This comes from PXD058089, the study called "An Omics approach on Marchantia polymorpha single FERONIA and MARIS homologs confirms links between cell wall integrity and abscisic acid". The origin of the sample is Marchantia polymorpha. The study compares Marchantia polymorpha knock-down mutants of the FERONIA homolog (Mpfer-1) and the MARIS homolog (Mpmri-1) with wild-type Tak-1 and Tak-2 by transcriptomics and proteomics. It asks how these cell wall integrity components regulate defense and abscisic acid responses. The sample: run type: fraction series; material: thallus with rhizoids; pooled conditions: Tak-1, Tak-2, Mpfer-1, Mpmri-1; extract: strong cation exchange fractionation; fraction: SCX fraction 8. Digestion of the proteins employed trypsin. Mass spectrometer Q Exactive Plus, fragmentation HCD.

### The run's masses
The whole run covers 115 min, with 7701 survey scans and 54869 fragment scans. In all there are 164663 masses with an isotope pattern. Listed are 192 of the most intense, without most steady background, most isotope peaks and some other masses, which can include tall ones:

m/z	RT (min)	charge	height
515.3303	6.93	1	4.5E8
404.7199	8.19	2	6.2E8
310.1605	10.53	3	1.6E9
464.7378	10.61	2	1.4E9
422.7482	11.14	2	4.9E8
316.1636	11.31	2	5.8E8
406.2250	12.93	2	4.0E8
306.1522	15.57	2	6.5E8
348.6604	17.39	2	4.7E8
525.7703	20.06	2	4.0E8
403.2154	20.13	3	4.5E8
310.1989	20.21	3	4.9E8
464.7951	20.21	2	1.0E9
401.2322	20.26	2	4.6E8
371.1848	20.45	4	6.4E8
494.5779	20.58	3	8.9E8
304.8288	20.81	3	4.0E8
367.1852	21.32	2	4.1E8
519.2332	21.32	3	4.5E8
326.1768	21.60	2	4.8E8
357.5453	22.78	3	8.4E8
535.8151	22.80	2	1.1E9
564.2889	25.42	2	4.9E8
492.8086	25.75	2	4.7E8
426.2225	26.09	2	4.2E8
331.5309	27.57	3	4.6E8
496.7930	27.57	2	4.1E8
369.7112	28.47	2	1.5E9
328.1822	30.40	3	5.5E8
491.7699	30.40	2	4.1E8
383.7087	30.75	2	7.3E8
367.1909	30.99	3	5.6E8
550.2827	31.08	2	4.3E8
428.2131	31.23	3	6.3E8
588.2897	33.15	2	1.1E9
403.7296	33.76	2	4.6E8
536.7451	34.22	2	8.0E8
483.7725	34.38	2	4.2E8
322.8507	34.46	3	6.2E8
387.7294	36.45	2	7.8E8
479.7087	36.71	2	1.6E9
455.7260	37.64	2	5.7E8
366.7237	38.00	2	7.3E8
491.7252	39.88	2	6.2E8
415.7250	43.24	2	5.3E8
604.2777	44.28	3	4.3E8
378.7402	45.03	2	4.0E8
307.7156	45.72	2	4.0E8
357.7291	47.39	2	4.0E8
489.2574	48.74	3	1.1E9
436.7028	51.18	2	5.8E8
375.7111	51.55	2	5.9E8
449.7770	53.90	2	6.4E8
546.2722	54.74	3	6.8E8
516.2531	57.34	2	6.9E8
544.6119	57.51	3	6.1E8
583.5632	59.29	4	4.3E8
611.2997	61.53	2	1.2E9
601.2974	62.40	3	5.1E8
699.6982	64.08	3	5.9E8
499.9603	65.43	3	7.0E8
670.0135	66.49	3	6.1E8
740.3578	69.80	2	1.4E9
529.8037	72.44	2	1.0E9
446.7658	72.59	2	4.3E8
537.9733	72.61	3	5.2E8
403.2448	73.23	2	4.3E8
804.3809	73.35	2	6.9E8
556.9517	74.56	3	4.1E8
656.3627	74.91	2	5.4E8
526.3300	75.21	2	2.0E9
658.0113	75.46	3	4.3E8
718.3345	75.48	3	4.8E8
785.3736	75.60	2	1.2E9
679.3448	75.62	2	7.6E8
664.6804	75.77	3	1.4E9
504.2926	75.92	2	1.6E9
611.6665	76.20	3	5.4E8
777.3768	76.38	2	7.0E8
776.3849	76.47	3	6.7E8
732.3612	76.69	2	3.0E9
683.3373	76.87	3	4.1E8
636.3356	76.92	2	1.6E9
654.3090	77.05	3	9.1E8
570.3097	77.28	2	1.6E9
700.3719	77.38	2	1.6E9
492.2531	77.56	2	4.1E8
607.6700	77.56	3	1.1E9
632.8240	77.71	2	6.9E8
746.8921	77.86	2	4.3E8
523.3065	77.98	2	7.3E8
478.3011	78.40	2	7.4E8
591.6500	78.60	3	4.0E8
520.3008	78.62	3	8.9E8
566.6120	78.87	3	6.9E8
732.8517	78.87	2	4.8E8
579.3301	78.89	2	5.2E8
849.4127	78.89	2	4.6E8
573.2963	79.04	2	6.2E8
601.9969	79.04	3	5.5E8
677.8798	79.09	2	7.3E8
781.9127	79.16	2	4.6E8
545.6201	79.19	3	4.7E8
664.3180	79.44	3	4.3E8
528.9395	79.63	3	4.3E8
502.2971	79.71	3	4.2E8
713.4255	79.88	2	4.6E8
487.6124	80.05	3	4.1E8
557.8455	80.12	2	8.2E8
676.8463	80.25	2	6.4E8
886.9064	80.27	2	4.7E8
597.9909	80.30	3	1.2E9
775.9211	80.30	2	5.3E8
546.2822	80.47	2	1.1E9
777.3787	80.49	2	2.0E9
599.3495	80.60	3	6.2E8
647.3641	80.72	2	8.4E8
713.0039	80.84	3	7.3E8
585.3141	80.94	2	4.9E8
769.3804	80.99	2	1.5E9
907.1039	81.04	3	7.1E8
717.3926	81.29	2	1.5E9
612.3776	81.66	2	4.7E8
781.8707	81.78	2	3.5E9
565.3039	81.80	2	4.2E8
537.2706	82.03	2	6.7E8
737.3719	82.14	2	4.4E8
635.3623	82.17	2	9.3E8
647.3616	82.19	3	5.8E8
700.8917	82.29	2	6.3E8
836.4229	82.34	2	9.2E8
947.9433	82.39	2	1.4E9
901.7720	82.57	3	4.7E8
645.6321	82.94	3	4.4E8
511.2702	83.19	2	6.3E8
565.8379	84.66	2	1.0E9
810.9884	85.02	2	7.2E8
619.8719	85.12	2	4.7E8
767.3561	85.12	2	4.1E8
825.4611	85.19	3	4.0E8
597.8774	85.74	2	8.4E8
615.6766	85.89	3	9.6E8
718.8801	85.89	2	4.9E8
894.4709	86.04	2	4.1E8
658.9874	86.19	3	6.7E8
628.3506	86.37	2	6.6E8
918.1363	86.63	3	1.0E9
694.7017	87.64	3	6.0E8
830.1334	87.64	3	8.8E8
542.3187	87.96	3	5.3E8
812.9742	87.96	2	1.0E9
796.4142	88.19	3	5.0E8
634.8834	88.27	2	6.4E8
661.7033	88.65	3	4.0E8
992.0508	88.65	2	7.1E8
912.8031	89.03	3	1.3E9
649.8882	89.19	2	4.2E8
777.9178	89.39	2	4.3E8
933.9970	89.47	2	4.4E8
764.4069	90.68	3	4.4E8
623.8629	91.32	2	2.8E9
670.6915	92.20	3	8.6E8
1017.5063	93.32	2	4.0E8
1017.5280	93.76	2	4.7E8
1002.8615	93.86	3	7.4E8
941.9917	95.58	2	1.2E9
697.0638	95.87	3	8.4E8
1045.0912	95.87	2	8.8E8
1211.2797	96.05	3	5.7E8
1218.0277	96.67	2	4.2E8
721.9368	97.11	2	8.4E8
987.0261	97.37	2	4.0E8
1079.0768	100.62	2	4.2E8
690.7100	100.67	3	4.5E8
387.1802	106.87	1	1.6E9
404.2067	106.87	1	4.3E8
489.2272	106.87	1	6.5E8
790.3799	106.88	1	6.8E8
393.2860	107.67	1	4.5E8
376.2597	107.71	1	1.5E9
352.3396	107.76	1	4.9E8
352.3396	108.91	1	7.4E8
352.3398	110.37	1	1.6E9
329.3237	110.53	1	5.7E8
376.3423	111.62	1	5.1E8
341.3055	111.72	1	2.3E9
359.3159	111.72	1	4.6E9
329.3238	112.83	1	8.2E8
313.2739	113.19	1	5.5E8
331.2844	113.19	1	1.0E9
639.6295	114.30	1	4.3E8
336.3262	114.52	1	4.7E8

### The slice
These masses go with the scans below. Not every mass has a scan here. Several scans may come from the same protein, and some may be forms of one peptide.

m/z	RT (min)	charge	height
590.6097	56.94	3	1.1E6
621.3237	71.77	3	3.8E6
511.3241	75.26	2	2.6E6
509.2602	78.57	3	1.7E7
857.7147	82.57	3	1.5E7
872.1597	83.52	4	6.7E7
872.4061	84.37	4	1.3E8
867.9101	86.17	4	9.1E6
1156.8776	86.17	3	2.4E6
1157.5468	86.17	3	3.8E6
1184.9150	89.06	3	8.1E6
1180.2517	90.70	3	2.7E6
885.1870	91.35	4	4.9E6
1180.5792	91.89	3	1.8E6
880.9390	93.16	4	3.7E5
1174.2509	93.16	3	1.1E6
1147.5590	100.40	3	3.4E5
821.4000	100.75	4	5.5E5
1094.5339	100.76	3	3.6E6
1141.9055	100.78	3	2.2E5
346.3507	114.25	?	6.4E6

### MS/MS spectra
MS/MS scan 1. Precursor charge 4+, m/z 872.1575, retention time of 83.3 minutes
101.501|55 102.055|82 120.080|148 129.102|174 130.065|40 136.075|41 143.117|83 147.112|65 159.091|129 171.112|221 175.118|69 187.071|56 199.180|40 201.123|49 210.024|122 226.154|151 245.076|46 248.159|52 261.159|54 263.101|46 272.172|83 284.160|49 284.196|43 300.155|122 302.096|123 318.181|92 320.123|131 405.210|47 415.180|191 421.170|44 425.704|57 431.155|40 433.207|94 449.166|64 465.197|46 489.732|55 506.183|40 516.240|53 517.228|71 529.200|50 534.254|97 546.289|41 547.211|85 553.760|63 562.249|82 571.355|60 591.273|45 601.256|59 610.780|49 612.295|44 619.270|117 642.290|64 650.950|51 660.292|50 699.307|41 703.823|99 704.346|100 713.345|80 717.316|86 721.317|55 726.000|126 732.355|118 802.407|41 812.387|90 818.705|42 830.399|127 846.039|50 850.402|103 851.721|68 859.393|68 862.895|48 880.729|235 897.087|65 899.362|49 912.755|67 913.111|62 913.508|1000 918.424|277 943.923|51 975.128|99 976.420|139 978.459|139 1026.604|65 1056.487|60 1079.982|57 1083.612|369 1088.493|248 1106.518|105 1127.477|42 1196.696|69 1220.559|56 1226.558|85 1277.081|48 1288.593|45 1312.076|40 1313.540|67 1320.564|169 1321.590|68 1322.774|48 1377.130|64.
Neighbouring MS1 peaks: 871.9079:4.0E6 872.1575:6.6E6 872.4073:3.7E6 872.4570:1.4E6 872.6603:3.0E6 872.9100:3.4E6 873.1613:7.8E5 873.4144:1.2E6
Suggested sequence: LGEDFGIISTFEPKPM(ox)QGDWNGAGAHTNYSTK isolated at M+1
Match probability: 90%
Fragment matches: 102.055 imm E, 120.080 imm F, 129.102 y1-H2O, 136.075 imm Y, 143.117 a2, 147.112 y1, 159.091 imm W, 171.112 b2, 248.159 y2, 284.196 int GII, 300.155 b3, 302.096 int GED, 318.181 int FGI, 320.123 int DFG, 415.180 b4, 425.704 y7(2+), 433.207 int DFGI, 449.166 int GEDF, 465.197 int STFE, 489.732 y9(2+), 534.254 a5, 553.760 y11(2+), 562.249 b5, 591.273 a6, 601.256 b6-H2O, 610.780 y12(2+), 612.295 y5, 619.270 b6, 650.950 y18(3+), 703.823 y13(2+), 713.345 y6, 726.000 y20(3+), 732.355 b7, 850.402 y7, 851.721 y23(3+), 880.729 y24(3+), 918.424 y25(3+), 975.128 y27(3+), 978.459 y9, 1079.982 y20-NH3(2+), 1088.493 y20(2+), 1106.518 y11, 1220.559 y12, 1226.558 y22(2+), 1277.081 y23(2+), 1312.076 y24-NH3(2+), 1377.130 y25(2+)

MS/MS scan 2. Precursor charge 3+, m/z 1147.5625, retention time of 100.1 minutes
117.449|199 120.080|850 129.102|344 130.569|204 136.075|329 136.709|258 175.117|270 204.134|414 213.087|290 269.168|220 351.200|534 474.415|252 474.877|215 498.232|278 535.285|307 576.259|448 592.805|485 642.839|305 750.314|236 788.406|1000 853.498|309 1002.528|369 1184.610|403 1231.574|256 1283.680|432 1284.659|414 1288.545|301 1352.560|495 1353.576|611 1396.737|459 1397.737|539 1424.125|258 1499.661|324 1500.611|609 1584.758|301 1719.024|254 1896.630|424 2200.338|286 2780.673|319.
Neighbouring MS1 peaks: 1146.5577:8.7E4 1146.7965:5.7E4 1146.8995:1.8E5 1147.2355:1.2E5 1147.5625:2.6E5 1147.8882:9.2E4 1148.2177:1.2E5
Suggested sequence: RLIEDILSEDVLAQETLFGFEQ(deam)EYTM(ox)FGK isolated at M+2
Match probability: 55%
Not ruled out: RLIEDILSEDVLAQ(deam)ETLFGFEQEYTM(ox)FGK isolated at M+2 - 25%; RLIEDILSEDVLAQETLFGFEQEYTM(ox)FGK isolated at M+3 - 10%
Either deamidation, or the instrument picked a heavier isotope.
Fragment matches, assuming the first: 120.080 imm F, 129.102 y1-H2O, 136.075 imm Y, 204.134 y2, 351.200 y3, 498.232 y4, 535.285 b9(2+), 592.805 b10(2+), 853.498 b7, 1184.610 b10, 1283.680 b11, 1353.576 y11, 1396.737 b12, 1397.737 b12 isotope, 1500.611 y12

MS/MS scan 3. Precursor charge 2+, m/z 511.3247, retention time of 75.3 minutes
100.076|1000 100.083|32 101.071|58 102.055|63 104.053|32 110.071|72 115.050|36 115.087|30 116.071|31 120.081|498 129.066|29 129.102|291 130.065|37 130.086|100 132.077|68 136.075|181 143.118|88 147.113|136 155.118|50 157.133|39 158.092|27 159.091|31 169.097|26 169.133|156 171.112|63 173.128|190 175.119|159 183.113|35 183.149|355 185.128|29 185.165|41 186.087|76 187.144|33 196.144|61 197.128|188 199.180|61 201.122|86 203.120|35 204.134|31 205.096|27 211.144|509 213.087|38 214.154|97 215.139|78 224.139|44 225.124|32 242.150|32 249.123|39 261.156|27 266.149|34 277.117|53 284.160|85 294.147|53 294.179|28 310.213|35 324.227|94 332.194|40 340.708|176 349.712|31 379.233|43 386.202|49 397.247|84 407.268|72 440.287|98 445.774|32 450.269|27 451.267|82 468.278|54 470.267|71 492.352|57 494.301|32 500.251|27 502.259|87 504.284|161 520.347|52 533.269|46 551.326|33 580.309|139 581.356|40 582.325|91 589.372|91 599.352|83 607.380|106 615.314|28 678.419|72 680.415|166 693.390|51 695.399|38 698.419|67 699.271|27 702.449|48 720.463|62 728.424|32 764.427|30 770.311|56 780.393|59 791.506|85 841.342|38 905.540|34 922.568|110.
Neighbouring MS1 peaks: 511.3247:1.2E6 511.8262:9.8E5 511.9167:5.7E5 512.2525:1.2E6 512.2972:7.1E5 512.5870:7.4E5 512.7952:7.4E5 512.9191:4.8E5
Suggested sequence: IPLPVAVANK
Match probability: 60%
Fragment matches: 129.102 y1-H2O, 130.086 y1-NH3, 147.113 y1, 183.149 a2, 211.144 b2, 261.156 y2, 324.227 b3, 332.194 y3, 349.712 y7(2+), 492.352 a5, 520.347 b5, 698.419 y7

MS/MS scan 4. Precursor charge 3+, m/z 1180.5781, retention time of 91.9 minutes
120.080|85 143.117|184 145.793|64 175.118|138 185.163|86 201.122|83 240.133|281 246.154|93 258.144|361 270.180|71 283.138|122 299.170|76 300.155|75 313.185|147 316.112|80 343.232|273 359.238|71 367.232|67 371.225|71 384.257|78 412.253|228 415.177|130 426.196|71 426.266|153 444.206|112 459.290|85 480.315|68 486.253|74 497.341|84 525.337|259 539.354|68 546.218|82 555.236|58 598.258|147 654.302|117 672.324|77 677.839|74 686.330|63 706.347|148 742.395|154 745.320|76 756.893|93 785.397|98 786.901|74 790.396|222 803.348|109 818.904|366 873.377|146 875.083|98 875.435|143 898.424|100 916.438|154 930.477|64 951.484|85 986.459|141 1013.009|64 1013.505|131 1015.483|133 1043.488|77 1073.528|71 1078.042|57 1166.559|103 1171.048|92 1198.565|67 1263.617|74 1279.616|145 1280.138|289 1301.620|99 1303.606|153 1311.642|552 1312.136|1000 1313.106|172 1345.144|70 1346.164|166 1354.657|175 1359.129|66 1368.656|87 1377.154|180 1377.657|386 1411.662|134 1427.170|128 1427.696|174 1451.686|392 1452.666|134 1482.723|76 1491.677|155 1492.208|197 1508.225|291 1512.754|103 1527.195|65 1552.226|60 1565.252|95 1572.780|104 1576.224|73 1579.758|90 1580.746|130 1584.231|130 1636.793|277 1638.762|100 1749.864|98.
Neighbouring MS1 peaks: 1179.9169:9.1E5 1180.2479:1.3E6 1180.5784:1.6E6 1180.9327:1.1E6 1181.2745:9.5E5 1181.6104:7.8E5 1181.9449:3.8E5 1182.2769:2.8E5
Suggested sequence: ISGIN(deam)AEVMPGQWEFQIGPAGPLETGDHVM(ox)IAR isolated at M+2
Match probability: 90%
Fragment matches: 120.080 imm F, 175.118 y1, 201.122 b2, 240.133 b3-H2O, 246.154 y2, 258.144 b3, 283.138 int PGQ, 299.170 int QIG, 300.155 int IN(deam)A, 316.112 int N(deam)AE, 343.232 a4, 359.238 y3, 371.225 b4, 415.177 int N(deam)AEV, 486.253 b5, 598.258 int PGQWE, 677.839 y12(2+), 686.330 b7, 706.347 y13(2+), 742.395 y6, 745.320 int PGQWEF, 785.397 b8, 786.901 y16-CH4SO(2+), 790.396 y15(2+), 818.904 y16(2+), 875.435 y17(2+), 898.424 b9-H2O, 916.438 b9, 930.477 y18-H2O(2+), 1013.009 y19(2+), 1013.505 b10, 1015.483 y9, 1198.565 b12, 1311.642 y24(2+), 1312.136 y24(2+) isotope, 1345.144 y25-CH4SO(2+), 1354.657 y12, 1368.656 y25-NH3(2+), 1377.154 y25(2+), 1377.657 y25(2+) isotope, 1482.723 y14, 1508.225 b29-NH3(2+), 1579.758 y15, 1584.231 y29(2+), 1636.793 y16, 1749.864 y17

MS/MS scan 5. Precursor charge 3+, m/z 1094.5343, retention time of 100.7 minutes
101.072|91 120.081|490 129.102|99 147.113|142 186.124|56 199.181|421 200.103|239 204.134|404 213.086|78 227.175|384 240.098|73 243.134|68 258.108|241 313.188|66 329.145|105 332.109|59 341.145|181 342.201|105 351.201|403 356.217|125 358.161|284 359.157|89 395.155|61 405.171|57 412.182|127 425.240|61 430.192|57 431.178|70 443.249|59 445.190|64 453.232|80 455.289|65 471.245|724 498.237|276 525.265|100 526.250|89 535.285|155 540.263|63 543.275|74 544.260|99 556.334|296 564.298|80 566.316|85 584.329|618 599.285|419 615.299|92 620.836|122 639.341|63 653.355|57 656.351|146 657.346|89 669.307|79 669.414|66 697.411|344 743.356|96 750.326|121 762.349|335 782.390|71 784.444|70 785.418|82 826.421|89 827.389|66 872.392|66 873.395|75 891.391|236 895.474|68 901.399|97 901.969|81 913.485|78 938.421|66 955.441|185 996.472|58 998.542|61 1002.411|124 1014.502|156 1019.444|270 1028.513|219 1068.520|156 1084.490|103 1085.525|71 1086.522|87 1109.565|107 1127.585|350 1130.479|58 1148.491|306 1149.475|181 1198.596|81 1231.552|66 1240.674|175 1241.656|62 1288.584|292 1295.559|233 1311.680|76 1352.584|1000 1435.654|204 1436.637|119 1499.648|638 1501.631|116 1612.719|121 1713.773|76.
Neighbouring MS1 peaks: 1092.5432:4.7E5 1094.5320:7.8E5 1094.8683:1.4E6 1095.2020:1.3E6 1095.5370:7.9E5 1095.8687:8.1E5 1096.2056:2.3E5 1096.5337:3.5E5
Suggested sequence: LIEDILSEDVLAQETLFGFEQEYTM(ox)FGK
Match probability: 99%
Fragment matches: 101.072 imm Q, 120.081 imm F, 129.102 y1-H2O, 147.113 y1, 186.124 y2-H2O, 199.181 a2, 200.103 int AQ, 204.134 y2, 227.175 b2, 240.098 int QE-H2O, 243.134 int IE, 258.108 int QE, 313.188 int LAQ, 329.145 int AQE, 332.109 int SED, 341.145 int QET-H2O, 342.201 int DIL, 351.201 y3, 356.217 b3, 358.161 int IED, 359.157 int QET, 430.192 int AQET, 431.178 int SEDV, 443.249 a4, 445.190 int LSED, 453.232 b4-H2O, 471.245 b4, 498.237 y4, 535.285 y5-CH4SO, 556.334 a5, 566.316 b5-H2O, 584.329 b5, 599.285 y5, 669.414 a6, 697.411 b6, 750.326 y12(2+), 762.349 y6, 784.444 b7, 827.389 y7-CH4SO, 891.391 y7, 895.474 b8-H2O, 913.485 b8, 1019.444 y8, 1028.513 b9, 1084.490 y9-CH4SO, 1109.565 b10-H2O, 1127.585 b10, 1130.479 y9-H2O, 1148.491 y9, 1240.674 b11, 1288.584 y11-CH4SO, 1295.559 y10, 1352.584 y11, 1435.654 y12-CH4SO, 1499.648 y12, 1612.719 y13, 1713.773 y14

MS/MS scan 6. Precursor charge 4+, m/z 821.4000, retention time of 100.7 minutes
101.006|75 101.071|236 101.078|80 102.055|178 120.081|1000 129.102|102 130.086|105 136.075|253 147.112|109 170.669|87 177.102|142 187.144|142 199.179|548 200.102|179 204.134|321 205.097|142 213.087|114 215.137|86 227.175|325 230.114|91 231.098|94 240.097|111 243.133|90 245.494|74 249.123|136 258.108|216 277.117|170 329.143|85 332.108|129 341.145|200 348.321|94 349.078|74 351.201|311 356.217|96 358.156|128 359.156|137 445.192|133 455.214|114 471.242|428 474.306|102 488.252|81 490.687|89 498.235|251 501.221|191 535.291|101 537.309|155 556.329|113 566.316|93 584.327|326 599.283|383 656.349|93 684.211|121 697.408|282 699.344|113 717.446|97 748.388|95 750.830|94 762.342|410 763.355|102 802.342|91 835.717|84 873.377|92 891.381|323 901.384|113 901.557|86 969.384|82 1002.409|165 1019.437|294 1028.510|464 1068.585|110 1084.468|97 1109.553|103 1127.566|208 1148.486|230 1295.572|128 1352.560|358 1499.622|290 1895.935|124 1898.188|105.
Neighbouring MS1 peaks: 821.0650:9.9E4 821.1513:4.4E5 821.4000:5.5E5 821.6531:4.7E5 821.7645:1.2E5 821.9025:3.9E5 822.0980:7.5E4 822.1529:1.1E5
Suggested sequence: LIEDILSEDVLAQETLFGFEQEYTM(ox)FGK isolated at M+1
Match probability: 95%
Fragment matches: 101.071 imm Q, 102.055 imm E, 120.081 imm F, 129.102 y1-H2O, 130.086 y1-NH3, 136.075 imm Y, 147.112 y1, 177.102 int FG-CO, 187.144 int TL-CO, 199.179 a2, 200.102 int AQ, 204.134 y2, 205.097 int FG, 213.087 int ET-H2O, 215.137 int TL, 227.175 b2, 230.114 int QE-CO, 231.098 int ET, 240.097 int QE-H2O, 243.133 int IE, 249.123 int FE-CO, 258.108 int QE, 277.117 int FE, 329.143 int AQE, 332.108 int SED, 341.145 int QET-H2O, 351.201 y3, 356.217 b3, 358.156 int IED, 359.156 int QET, 445.192 int LSED, 471.242 b4, 498.235 y4, 501.221 y8-H2O(2+), 556.329 a5, 566.316 b5-H2O, 584.327 b5, 599.283 y5, 697.408 b6, 762.342 y6, 873.377 y7-H2O, 891.381 y7, 1002.409 y8-NH3, 1019.437 y8, 1028.510 b9, 1127.566 b10, 1148.486 y9, 1352.560 y11

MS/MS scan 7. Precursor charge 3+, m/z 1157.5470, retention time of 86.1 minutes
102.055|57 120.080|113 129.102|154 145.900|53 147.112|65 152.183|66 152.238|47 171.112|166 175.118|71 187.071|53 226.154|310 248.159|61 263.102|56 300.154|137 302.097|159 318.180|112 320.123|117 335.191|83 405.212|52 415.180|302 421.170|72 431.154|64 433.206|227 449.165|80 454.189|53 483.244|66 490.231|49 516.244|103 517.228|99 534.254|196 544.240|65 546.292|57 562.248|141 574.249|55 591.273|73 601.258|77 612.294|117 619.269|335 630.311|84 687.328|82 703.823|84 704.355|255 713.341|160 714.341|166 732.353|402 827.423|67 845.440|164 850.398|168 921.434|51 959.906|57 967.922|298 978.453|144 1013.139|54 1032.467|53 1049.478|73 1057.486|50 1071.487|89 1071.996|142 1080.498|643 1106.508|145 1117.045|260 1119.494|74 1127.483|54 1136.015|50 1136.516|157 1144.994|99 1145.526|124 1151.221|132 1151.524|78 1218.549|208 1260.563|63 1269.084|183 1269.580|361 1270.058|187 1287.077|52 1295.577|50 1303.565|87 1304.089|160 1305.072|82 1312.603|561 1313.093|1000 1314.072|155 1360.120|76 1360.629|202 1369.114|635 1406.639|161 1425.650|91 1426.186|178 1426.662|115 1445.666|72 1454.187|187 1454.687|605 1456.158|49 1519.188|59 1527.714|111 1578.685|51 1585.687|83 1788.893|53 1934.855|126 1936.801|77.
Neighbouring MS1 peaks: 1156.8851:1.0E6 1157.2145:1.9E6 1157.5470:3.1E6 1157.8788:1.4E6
Suggested sequence: LGEDFGIISTFEPKPMQGDWNGAGAHTNYSTK isolated at M+2
Match probability: 99%
Fragment matches: 102.055 imm E, 120.080 imm F, 129.102 y1-H2O, 147.112 y1, 171.112 b2, 187.071 int GE, 226.154 int PK, 248.159 y2, 263.102 int DF, 300.154 b3, 302.097 int GED, 318.180 int FGI, 320.123 int DFG, 335.191 y3, 415.180 b4, 433.206 int DFGI, 449.165 int GEDF, 516.244 y10-H2O(2+), 534.254 a5, 544.240 b5-H2O, 562.248 b5, 591.273 a6, 601.258 b6-H2O, 612.294 y5, 619.269 b6, 703.823 y13(2+), 704.355 a7, 713.341 y6, 714.341 b7-H2O, 732.353 b7, 827.423 b8-H2O, 845.440 b8, 850.398 y7, 921.434 y8, 967.922 y18(2+), 978.453 y9, 1032.467 y10-NH3, 1071.487 y20-H2O(2+), 1071.996 y20-H2O(2+) isotope, 1080.498 y20(2+), 1106.508 y11, 1136.015 y21-H2O(2+), 1136.516 y21-NH3(2+), 1218.549 y22(2+), 1260.563 y23-NH3(2+), 1269.084 y23(2+), 1269.580 y23(2+) isotope, 1304.089 y24-NH3(2+), 1312.603 y24(2+), 1313.093 y24(2+) isotope, 1360.120 y25-H2O(2+), 1360.629 y25-NH3(2+), 1369.114 y25(2+), 1406.639 y13, 1445.666 y27-NH3(2+), 1454.187 y27(2+), 1454.687 y27(2+) isotope, 1519.188 y28-NH3(2+), 1527.714 y28(2+), 1578.685 y15, 1934.855 y18

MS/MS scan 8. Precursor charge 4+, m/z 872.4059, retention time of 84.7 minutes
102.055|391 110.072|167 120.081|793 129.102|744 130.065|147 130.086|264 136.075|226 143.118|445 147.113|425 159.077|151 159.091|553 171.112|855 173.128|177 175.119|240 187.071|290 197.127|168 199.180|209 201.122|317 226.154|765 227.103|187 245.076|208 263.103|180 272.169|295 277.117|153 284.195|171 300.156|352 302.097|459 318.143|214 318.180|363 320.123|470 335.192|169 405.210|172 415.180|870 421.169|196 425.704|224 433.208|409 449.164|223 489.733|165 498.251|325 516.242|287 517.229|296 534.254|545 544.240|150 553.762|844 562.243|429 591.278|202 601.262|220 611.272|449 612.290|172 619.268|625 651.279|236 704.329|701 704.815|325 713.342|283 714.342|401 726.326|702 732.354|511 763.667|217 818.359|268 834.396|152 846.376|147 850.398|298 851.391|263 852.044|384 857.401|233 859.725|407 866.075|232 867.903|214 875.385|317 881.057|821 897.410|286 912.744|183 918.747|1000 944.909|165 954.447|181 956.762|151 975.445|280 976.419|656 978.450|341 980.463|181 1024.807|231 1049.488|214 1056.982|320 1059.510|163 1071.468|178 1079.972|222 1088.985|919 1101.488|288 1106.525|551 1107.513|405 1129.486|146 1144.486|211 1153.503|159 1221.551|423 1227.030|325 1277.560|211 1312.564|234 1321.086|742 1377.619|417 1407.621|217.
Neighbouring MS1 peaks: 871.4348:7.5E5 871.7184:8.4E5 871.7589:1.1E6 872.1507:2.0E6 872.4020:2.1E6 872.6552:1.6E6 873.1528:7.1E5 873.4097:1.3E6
Suggested sequence: LGEDFGIISTFEPKPM(ox)QGDWN(deam)GAGAHTNYSTK isolated at M+1
Match probability: 90%
Fragment matches: 102.055 imm E, 110.072 imm H, 120.081 imm F, 129.102 y1-H2O, 130.086 y1-NH3, 136.075 imm Y, 143.118 a2, 147.113 y1, 159.077 int GE-CO, 159.091 imm W, 171.112 b2, 173.128 int IS-CO, 187.071 int GE, 201.122 int IS, 226.154 int PK, 227.103 int EP, 245.076 int ED, 263.103 int DF, 277.117 int FE, 284.195 int GII, 300.156 b3, 302.097 int GED, 318.180 int FGI, 320.123 int DFG, 335.192 y3, 415.180 b4, 425.704 y7(2+), 433.208 int DFGI, 449.164 int GEDF, 489.733 y9(2+), 498.251 y4, 516.242 y10-H2O(2+), 534.254 a5, 544.240 b5-H2O, 553.762 y11(2+), 562.243 b5, 591.278 a6, 601.262 b6-H2O, 611.272 y12(2+), 612.290 y5, 619.268 b6, 651.279 y18(3+), 704.329 y13(2+), 713.342 y6, 714.342 b7-H2O, 726.326 y20(3+), 732.354 b7, 818.359 y22(3+), 850.398 y7, 852.044 y23(3+), 867.903 p-NH3(4+), 881.057 y24(3+), 918.747 y25(3+), 975.445 y27(3+), 976.419 y18(2+), 978.450 y9, 1049.488 y10, 1056.982 y20-CH4SO(2+), 1079.972 y20-H2O(2+), 1088.985 y20(2+), 1106.525 y11, 1144.486 y21-H2O(2+), 1153.503 y21(2+), 1221.551 y12, 1227.030 y22(2+), 1277.560 y23(2+), 1312.564 y24-NH3(2+), 1321.086 y24(2+), 1377.619 y25(2+), 1407.621 y13

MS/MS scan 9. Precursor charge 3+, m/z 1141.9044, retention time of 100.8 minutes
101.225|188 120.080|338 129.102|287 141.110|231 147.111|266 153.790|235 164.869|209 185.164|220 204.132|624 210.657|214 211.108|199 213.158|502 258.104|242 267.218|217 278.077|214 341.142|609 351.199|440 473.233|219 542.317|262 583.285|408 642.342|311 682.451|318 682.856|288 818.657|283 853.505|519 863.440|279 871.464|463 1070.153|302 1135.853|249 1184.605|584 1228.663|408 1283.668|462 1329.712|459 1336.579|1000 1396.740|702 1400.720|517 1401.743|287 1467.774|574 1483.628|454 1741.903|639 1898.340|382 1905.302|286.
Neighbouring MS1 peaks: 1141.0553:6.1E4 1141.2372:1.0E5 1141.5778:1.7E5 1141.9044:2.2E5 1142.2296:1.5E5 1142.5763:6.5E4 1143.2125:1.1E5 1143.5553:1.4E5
Suggested sequence: RLIEDILSEDVLAQETLFGFEQEYTMFGK isolated at M+2
Match probability: 85%
Fragment matches: 120.080 imm F, 129.102 y1-H2O, 147.111 y1, 204.132 y2, 351.199 y3, 583.285 y5, 642.342 b11(2+), 853.505 b7, 1184.605 b10, 1283.668 b11, 1336.579 y11, 1483.628 y12

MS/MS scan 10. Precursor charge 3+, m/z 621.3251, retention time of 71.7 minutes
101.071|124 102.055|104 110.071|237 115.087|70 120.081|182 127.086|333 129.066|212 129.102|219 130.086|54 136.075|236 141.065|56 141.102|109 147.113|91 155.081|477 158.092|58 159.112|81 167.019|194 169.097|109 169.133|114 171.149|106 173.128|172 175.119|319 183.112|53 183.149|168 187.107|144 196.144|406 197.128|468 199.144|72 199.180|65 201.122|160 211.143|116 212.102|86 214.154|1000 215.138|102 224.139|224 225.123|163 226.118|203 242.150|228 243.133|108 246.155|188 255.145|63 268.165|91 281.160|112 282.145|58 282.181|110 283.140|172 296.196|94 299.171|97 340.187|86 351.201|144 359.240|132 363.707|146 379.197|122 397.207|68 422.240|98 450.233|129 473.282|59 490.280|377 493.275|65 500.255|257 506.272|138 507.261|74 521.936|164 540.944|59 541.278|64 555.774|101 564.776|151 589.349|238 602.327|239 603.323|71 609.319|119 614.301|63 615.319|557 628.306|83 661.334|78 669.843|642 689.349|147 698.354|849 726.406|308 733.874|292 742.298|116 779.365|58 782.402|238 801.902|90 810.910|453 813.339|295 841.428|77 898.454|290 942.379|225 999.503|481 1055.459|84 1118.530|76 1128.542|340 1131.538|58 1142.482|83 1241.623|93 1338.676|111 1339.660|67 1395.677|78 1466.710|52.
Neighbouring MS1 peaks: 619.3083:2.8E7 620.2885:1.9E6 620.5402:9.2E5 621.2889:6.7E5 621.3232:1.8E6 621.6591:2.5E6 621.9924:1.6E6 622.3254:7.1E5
Suggested sequence: QIGPAGPLETGDHVMIAR
Match probability: 99%
Fragment matches: 101.071 a1, 102.055 imm E, 110.071 imm H, 127.086 int GP-CO, 129.066 int AG, 141.102 int PA-CO, 155.081 int GP, 158.092 y1-NH3, 169.097 int PA, 175.119 y1, 183.149 int PL-CO, 211.143 int PL, 214.154 a2, 215.138 int LE-CO, 224.139 b2-H2O, 225.123 b2-NH3, 226.118 int GPA, 242.150 b2, 243.133 int LE, 246.155 y2, 268.165 int IGP, 281.160 b3-H2O, 282.145 b3-NH3, 283.140 int GPAG, 299.171 b3, 340.187 int PLE, 359.240 y3, 363.707 y6(2+), 379.197 b4-NH3, 397.207 int GPLE, 450.233 b5-NH3, 490.280 y4, 500.255 y9(2+), 506.272 b6-H2O, 521.936 y15(3+), 540.944 y16(3+), 541.278 y16(3+) isotope, 555.774 y10-H2O(2+), 564.776 y10(2+), 589.349 y5, 603.323 b7-H2O, 615.319 p-H2O(3+), 628.306 b13-H2O(2+), 661.334 y12-NH3(2+), 669.843 y12(2+), 689.349 y13-H2O(2+), 698.354 y13(2+), 726.406 y6, 733.874 y14(2+), 782.402 y15(2+), 801.902 y16-H2O(2+), 810.910 y16(2+), 841.428 y7, 898.454 y8, 999.503 y9, 1128.542 y10, 1241.623 y11, 1338.676 y12

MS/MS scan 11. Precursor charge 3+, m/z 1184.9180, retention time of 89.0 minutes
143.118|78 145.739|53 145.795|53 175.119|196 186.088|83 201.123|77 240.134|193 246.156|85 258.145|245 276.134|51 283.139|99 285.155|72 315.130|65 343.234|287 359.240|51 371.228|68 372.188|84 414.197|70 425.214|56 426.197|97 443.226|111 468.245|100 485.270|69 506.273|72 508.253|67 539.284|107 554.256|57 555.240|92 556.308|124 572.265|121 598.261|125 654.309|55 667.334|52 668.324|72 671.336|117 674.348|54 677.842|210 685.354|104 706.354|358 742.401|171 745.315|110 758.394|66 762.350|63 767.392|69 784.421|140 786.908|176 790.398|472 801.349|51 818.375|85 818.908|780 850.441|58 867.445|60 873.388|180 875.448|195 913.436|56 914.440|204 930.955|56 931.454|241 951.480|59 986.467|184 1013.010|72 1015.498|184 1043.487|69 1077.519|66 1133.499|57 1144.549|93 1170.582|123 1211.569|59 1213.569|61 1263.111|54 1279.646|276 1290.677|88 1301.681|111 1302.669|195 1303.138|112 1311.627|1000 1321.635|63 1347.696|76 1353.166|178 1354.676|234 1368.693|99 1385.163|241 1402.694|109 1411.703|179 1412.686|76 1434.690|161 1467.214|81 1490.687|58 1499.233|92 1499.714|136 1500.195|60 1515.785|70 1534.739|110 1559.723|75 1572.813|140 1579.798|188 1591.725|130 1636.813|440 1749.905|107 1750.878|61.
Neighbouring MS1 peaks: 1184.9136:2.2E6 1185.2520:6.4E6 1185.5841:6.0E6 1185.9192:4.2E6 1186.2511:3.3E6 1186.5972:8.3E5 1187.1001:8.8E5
Against scan 10, this peptide measures about 1690.78 Da heavier. Shared peaks include scan 10's y1, y2 and y3.
Suggested sequence: ISGINAEVM(ox)PGQWEFQIGPAGPLETGDHVM(ox)IAR
Match probability: 99%
Fragment matches: 175.119 y1, 186.088 int NA, 201.123 b2, 240.134 b3-H2O, 246.156 y2, 258.145 b3, 276.134 int FQ, 283.139 int PGQ, 285.155 int GIN, 315.130 int NAE, 343.234 a4, 359.240 y3, 371.228 b4, 372.188 int SGIN, 414.197 int NAEV, 468.245 b5-NH3, 485.270 b5, 506.273 y4, 508.253 y9(2+), 539.284 b6-NH3, 556.308 b6, 598.261 int PGQWE, 667.334 b7-H2O, 668.324 b7-NH3, 677.842 y12(2+), 685.354 b7, 706.354 y13(2+), 742.401 y6, 758.394 y15-CH4SO(2+), 767.392 b8-NH3, 784.421 b8, 786.908 y16-CH4SO(2+), 790.398 y15(2+), 818.908 y16(2+), 875.448 y17(2+), 913.436 b9-H2O, 914.440 y8, 930.955 y18-NH3(2+), 931.454 b9, 1013.010 y19(2+), 1015.498 y9, 1077.519 y20(2+), 1144.549 y10, 1170.582 y21(2+), 1213.569 b12, 1263.111 y23(2+), 1279.646 y24-CH4SO(2+), 1290.677 y12-CH4SO, 1303.138 y24-NH3(2+), 1311.627 y24(2+), 1347.696 y13-CH4SO, 1353.166 y25-CH4SO(2+), 1354.676 y12, 1385.163 y25(2+), 1402.694 y26-CH4SO(2+), 1411.703 y13, 1434.690 y26(2+), 1467.214 y27-CH4SO(2+), 1490.687 y27-NH3(2+), 1499.233 y27(2+), 1515.785 y15-CH4SO, 1534.739 y28(2+), 1572.813 y16-CH4SO, 1579.798 y15, 1636.813 y16, 1749.905 y17

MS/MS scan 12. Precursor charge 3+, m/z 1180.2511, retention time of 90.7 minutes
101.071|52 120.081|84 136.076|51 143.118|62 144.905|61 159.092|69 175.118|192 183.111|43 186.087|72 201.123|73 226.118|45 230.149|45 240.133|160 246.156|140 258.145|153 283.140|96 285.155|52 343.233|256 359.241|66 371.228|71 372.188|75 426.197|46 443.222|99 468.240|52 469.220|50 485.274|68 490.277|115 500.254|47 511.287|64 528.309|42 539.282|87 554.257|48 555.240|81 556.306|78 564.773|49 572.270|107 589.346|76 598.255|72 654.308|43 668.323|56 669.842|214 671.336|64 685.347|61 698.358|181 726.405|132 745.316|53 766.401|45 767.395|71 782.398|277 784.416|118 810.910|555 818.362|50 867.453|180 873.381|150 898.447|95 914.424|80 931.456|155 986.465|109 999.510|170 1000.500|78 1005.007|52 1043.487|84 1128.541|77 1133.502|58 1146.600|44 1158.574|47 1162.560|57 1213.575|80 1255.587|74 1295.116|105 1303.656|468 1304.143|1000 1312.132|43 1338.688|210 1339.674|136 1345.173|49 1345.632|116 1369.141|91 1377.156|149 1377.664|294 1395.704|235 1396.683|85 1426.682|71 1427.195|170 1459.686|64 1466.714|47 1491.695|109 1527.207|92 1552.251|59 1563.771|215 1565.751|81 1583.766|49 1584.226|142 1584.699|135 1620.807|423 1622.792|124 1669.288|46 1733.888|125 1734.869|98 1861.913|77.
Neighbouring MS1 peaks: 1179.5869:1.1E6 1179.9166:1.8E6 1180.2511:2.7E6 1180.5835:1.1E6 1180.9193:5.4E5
Suggested sequence: ISGINAEVM(ox)PGQWEFQIGPAGPLETGDHVMIAR isolated at M+2
Match probability: 95%
Fragment matches: 101.071 imm Q, 120.081 imm F, 159.092 imm W, 175.118 y1, 183.111 b2-H2O, 186.087 int NA, 201.123 b2, 226.118 int GPA, 230.149 a3, 240.133 b3-H2O, 246.156 y2, 258.145 b3, 283.140 int PGQ, 285.155 int GIN, 343.233 a4, 359.241 y3, 371.228 b4, 372.188 int SGIN, 468.240 b5-NH3, 469.220 int PGQW, 485.274 b5, 490.277 y4, 500.254 y9(2+), 528.309 a6, 539.282 b6-NH3, 556.306 b6, 564.773 y10(2+), 589.346 y5, 668.323 b7-NH3, 669.842 y12(2+), 685.347 b7, 698.358 y13(2+), 726.405 y6, 766.401 b8-H2O, 767.395 b8-NH3, 782.398 y15(2+), 784.416 b8, 810.910 y16(2+), 867.453 y17(2+), 898.447 y8, 914.424 b9-NH3, 931.456 b9, 999.510 y9, 1005.007 y19(2+), 1128.541 y10, 1162.560 y21(2+), 1213.575 b12, 1295.116 y24-NH3(2+), 1303.656 y24(2+), 1338.688 y12, 1377.156 y25(2+), 1377.664 y25(2+) isotope, 1395.704 y13, 1426.682 y26(2+), 1427.195 y26(2+) isotope, 1466.714 y14, 1563.771 y15, 1583.766 y29(2+), 1620.807 y16, 1733.888 y17

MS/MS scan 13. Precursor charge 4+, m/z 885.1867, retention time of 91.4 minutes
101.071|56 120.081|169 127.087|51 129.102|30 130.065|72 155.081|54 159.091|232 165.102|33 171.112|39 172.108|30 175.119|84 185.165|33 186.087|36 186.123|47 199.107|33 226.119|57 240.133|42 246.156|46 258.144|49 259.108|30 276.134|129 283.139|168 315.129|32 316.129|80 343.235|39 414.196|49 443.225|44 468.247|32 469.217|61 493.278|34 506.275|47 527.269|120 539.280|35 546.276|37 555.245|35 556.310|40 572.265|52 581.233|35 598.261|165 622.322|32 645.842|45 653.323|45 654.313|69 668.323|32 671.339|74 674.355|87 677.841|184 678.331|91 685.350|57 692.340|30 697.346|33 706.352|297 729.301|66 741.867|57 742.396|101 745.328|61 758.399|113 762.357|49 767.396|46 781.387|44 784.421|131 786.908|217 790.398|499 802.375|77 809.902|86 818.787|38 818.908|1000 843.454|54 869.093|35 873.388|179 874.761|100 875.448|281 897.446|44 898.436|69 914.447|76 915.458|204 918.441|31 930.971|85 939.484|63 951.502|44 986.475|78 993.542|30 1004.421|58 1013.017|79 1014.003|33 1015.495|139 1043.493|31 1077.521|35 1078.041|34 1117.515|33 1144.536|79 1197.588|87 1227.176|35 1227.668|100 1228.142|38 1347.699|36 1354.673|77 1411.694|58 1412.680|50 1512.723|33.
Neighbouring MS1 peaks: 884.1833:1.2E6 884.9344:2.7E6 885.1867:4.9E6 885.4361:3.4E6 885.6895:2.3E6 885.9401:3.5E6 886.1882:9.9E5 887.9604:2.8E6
Suggested sequence: ISGINAEVMPGQWEFQIGPAGPLETGDHVM(ox)IAR isolated at M+1
Match probability: 98%
Fragment matches: 101.071 imm Q, 120.081 imm F, 127.087 int PG-CO, 155.081 int PG, 159.091 imm W, 171.112 int GI, 175.119 y1, 186.087 int NA, 226.119 int GPA, 240.133 b3-H2O, 246.156 y2, 258.144 b3, 276.134 int FQ, 283.139 int PGQ, 315.129 int NAE, 316.129 int WE, 414.196 int NAEV, 468.247 b5-NH3, 469.217 int PGQW, 506.275 y4, 527.269 y15(3+), 539.280 b6-NH3, 546.276 y16(3+), 556.310 b6, 598.261 int PGQWE, 645.842 y12-CH4SO(2+), 668.323 b7-NH3, 674.355 y13-CH4SO(2+), 677.841 y12(2+), 685.350 b7, 697.346 y13-H2O(2+), 706.352 y13(2+), 741.867 y14(2+), 742.396 y6, 745.328 int PGQWEF, 758.399 y15-CH4SO(2+), 767.396 b8-NH3, 781.387 y15-H2O(2+), 784.421 b8, 786.908 y16-CH4SO(2+), 790.398 y15(2+), 809.902 y16-H2O(2+), 818.908 y16(2+), 843.454 y17-CH4SO(2+), 874.761 y24(3+), 875.448 y17(2+), 897.446 b9-H2O, 898.436 b9-NH3, 914.447 y8, 915.458 b9, 918.441 y25(3+), 930.971 y18-NH3(2+), 939.484 y18(2+), 951.502 y9-CH4SO, 1013.017 y19(2+), 1015.495 y9, 1144.536 y10, 1197.588 b12, 1347.699 y13-CH4SO, 1354.673 y12, 1411.694 y13, 1512.723 b14

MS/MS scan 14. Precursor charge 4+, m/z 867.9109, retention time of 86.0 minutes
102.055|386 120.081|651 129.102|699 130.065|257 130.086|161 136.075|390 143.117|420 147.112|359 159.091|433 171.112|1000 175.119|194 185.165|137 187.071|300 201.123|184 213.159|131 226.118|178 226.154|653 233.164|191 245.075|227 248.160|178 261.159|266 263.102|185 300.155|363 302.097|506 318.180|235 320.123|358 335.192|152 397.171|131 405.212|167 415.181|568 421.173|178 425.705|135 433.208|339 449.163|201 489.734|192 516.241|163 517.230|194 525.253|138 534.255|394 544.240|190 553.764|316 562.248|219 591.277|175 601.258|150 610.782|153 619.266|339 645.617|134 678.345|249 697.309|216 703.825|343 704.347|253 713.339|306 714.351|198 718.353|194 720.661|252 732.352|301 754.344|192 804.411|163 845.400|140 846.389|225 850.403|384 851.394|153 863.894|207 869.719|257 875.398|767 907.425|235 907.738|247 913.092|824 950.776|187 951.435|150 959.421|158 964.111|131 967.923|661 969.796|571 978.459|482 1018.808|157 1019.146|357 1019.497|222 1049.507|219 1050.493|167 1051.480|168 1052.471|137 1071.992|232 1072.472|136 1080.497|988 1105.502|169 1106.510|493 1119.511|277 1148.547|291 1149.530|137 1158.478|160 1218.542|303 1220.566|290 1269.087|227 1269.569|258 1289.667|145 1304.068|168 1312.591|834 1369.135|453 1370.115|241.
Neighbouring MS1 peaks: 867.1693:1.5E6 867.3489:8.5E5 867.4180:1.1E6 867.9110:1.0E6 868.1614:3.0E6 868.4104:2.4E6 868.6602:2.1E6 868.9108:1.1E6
Suggested sequence: LGEDFGIISTFEPKPMQGDWNGAGAHTNYSTK
Match probability: 99%
Fragment matches: 102.055 imm E, 120.081 imm F, 129.102 y1-H2O, 130.086 y1-NH3, 136.075 imm Y, 143.117 a2, 147.112 y1, 159.091 imm W, 171.112 b2, 187.071 int GE, 201.123 int IS, 226.154 int PK, 245.075 int ED, 248.160 y2, 263.102 int DF, 300.155 b3, 302.097 int GED, 318.180 int FGI, 320.123 int DFG, 335.192 y3, 397.171 b4-H2O, 415.181 b4, 425.705 y7(2+), 433.208 int DFGI, 449.163 int GEDF, 489.734 y9(2+), 525.253 y10(2+), 534.255 a5, 544.240 b5-H2O, 553.764 y11(2+), 562.248 b5, 591.277 a6, 601.258 b6-H2O, 610.782 y12(2+), 619.266 b6, 645.617 y18(3+), 703.825 y13(2+), 713.339 y6, 714.351 b7-H2O, 720.661 y20(3+), 732.352 b7, 846.389 y23(3+), 850.403 y7, 875.398 y24(3+), 913.092 y25(3+), 950.776 y26(3+), 959.421 y18-NH3(2+), 967.923 y18(2+), 969.796 y27(3+), 978.459 y9, 1018.808 y28(3+), 1019.146 y28(3+) isotope, 1049.507 y10, 1071.992 y20-NH3(2+), 1080.497 y20(2+), 1106.510 y11, 1218.542 y22(2+), 1220.566 y12, 1269.087 y23(2+), 1304.068 y24-NH3(2+), 1312.591 y24(2+), 1369.135 y25(2+), 1370.115 b26-NH3(2+)

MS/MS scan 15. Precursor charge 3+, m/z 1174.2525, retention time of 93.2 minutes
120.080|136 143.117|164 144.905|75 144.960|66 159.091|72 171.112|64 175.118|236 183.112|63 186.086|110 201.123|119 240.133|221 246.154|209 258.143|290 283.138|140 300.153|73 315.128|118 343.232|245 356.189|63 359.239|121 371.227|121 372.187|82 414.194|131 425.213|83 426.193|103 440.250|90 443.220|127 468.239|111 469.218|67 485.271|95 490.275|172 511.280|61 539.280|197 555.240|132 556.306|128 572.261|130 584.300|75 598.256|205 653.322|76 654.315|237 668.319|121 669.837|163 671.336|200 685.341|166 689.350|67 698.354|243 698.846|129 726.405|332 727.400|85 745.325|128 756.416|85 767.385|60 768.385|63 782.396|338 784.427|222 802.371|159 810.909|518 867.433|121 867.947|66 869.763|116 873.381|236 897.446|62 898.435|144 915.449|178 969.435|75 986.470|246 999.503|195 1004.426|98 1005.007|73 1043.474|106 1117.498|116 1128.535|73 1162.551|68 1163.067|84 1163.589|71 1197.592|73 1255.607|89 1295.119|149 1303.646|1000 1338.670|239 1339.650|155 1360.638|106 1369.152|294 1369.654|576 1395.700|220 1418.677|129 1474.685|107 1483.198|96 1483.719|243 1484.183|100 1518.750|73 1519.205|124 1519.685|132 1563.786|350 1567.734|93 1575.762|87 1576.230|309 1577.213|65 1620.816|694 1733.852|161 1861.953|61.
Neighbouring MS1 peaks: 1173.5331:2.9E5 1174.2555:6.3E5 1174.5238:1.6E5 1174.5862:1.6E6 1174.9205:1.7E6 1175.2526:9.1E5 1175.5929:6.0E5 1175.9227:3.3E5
Compared with scan 11, the neutral mass is about 32.00 Da lighter. Shared peaks include scan 11's b4, b5, b6, b7, b8, y1, y2 and y3. Shifted by that mass, divided by the ion's charge: scan 11's y25(2+) to 1369.152, y26(2+) to 1418.677, y28(2+) to 1518.750.
Suggested sequence: ISGINAEVMPGQWEFQIGPAGPLETGDHVMIAR
Match probability: 99%
Fragment matches: 120.080 imm F, 143.117 int GI-CO, 159.091 imm W, 171.112 int GI, 175.118 y1, 183.112 b2-H2O, 186.086 int NA, 201.123 b2, 240.133 b3-H2O, 246.154 y2, 258.143 b3, 283.138 int PGQ, 300.153 int AEV, 315.128 int NAE, 343.232 a4, 356.189 int GINA, 359.239 y3, 371.227 b4, 372.187 int SGIN, 414.194 int NAEV, 468.239 b5-NH3, 469.218 int PGQW, 485.271 b5, 490.275 y4, 539.280 b6-NH3, 556.306 b6, 598.256 int PGQWE, 668.319 b7-NH3, 669.837 y12(2+), 685.341 b7, 689.350 y13-H2O(2+), 698.354 y13(2+), 726.405 y6, 745.325 int PGQWEF, 756.416 a8, 767.385 b8-NH3, 782.396 y15(2+), 784.427 b8, 810.909 y16(2+), 897.446 b9-H2O, 898.435 b9-NH3, 915.449 b9, 999.503 y9, 1005.007 y19(2+), 1128.535 y10, 1197.592 b12, 1295.119 y24-NH3(2+), 1303.646 y24(2+), 1338.670 y12, 1360.638 y25-NH3(2+), 1369.152 y25(2+), 1369.654 y25(2+) isotope, 1395.700 y13, 1418.677 y26(2+), 1474.685 y27-NH3(2+), 1483.198 y27(2+), 1518.750 y28(2+), 1563.786 y15, 1575.762 y29(2+), 1620.816 y16, 1861.953 y18

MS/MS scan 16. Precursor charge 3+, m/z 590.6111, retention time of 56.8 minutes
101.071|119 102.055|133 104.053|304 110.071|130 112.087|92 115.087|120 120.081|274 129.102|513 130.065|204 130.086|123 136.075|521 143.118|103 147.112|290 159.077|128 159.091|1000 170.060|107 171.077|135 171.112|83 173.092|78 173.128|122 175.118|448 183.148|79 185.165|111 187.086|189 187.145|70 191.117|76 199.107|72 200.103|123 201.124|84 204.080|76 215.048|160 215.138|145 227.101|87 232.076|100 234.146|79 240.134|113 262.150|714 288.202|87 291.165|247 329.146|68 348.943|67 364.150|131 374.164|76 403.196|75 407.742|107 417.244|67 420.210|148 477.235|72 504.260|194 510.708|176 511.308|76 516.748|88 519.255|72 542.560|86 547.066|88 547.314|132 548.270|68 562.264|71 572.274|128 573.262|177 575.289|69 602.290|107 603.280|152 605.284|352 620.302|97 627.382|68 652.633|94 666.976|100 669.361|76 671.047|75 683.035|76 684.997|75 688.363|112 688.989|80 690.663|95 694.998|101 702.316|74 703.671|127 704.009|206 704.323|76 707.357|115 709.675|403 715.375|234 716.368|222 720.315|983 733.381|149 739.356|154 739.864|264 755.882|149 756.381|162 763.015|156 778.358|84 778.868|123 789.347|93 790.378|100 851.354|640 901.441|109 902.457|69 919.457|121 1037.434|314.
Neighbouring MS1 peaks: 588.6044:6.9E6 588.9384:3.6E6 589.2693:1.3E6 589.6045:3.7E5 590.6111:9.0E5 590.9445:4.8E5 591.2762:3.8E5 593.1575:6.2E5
Suggested sequence: QKAEYIWMDGQEGSK
Match probability: 99%
Fragment matches: 101.071 a1, 102.055 imm E, 104.053 imm M, 120.081 b2-H2O(2+), 129.102 y1-H2O, 130.086 y1-NH3, 136.075 imm Y, 147.112 y1, 159.091 imm W, 234.146 y2, 240.134 b2-NH3, 291.165 y3, 364.150 int AEY, 420.210 y4, 477.235 int AEYI, 510.708 y9-NH3(2+), 516.748 b8-H2O(2+), 548.270 y5, 602.290 b5-H2O, 603.280 b5-NH3, 605.284 y6, 620.302 b5, 702.316 y7-H2O, 715.375 b6-H2O, 716.368 b6-NH3, 720.315 y7, 733.381 b6, 851.354 y8, 901.441 b7-H2O, 902.457 b7-NH3, 919.457 b7, 1037.434 y9

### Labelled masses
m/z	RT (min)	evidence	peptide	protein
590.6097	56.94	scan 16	QKAEYIWMDGQEGSK	Glutamine synthetase (A0AAF6ATS9)
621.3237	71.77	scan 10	QIGPAGPLETGDHVMIAR	Glutamine synthetase (A0AAF6ATS9)
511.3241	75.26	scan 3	IPLPVAVANK (uncertain)	a variant or close relative of Glutamine synthetase (A0AAF6ATS9), if the peptide is right
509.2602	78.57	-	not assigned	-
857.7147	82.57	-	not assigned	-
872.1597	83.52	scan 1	LGEDFGIISTFEPKPM(ox)QGDWNGAGAHTNYSTK isolated at M+1	Glutamine synthetase (A0AAF6ATS9)
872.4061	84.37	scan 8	LGEDFGIISTFEPKPM(ox)QGDWN(deam)GAGAHTNYSTK isolated at M+1	Glutamine synthetase (A0AAF6ATS9)
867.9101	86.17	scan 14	LGEDFGIISTFEPKPMQGDWNGAGAHTNYSTK	Glutamine synthetase (A0AAF6ATS9)
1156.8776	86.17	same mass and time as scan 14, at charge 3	LGEDFGIISTFEPKPMQGDWNGAGAHTNYSTK	Glutamine synthetase (A0AAF6ATS9)
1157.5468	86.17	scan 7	LGEDFGIISTFEPKPMQGDWNGAGAHTNYSTK isolated at M+2	Glutamine synthetase (A0AAF6ATS9)
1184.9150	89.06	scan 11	ISGINAEVM(ox)PGQWEFQIGPAGPLETGDHVM(ox)IAR	Glutamine synthetase (A0AAF6ATS9)
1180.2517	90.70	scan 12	ISGINAEVM(ox)PGQWEFQIGPAGPLETGDHVMIAR isolated at M+2	Glutamine synthetase (A0AAF6ATS9)
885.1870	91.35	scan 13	ISGINAEVMPGQWEFQIGPAGPLETGDHVM(ox)IAR isolated at M+1	Glutamine synthetase (A0AAF6ATS9)
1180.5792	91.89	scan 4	ISGIN(deam)AEVMPGQWEFQIGPAGPLETGDHVM(ox)IAR isolated at M+2	Glutamine synthetase (A0AAF6ATS9)
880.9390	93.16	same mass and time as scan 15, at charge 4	ISGINAEVMPGQWEFQIGPAGPLETGDHVMIAR	Glutamine synthetase (A0AAF6ATS9)
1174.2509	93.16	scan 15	ISGINAEVMPGQWEFQIGPAGPLETGDHVMIAR	Glutamine synthetase (A0AAF6ATS9)
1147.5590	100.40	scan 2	RLIEDILSEDVLAQETLFGFEQ(deam)EYTM(ox)FGK isolated at M+2 (uncertain)	Glutamine synthetase (A0AAF6ATS9)
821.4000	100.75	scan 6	LIEDILSEDVLAQETLFGFEQEYTM(ox)FGK isolated at M+1	Glutamine synthetase (A0AAF6ATS9)
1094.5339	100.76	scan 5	LIEDILSEDVLAQETLFGFEQEYTM(ox)FGK	Glutamine synthetase (A0AAF6ATS9)
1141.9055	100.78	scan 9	RLIEDILSEDVLAQETLFGFEQEYTMFGK isolated at M+2	Glutamine synthetase (A0AAF6ATS9)
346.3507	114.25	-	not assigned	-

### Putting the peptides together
- Scans 1, 2, 4, 5, 6, 7, 8, 9, 10, 11, 12, 13, 14, 15 and 16: 6 peptides of Glutamine synthetase (Mp_1g24330, A0AAF6ATS9). These scans cover residues 89-103, 186-214, 262-294 and 300-331 of its 430 residues. Scan 3 may belong here too.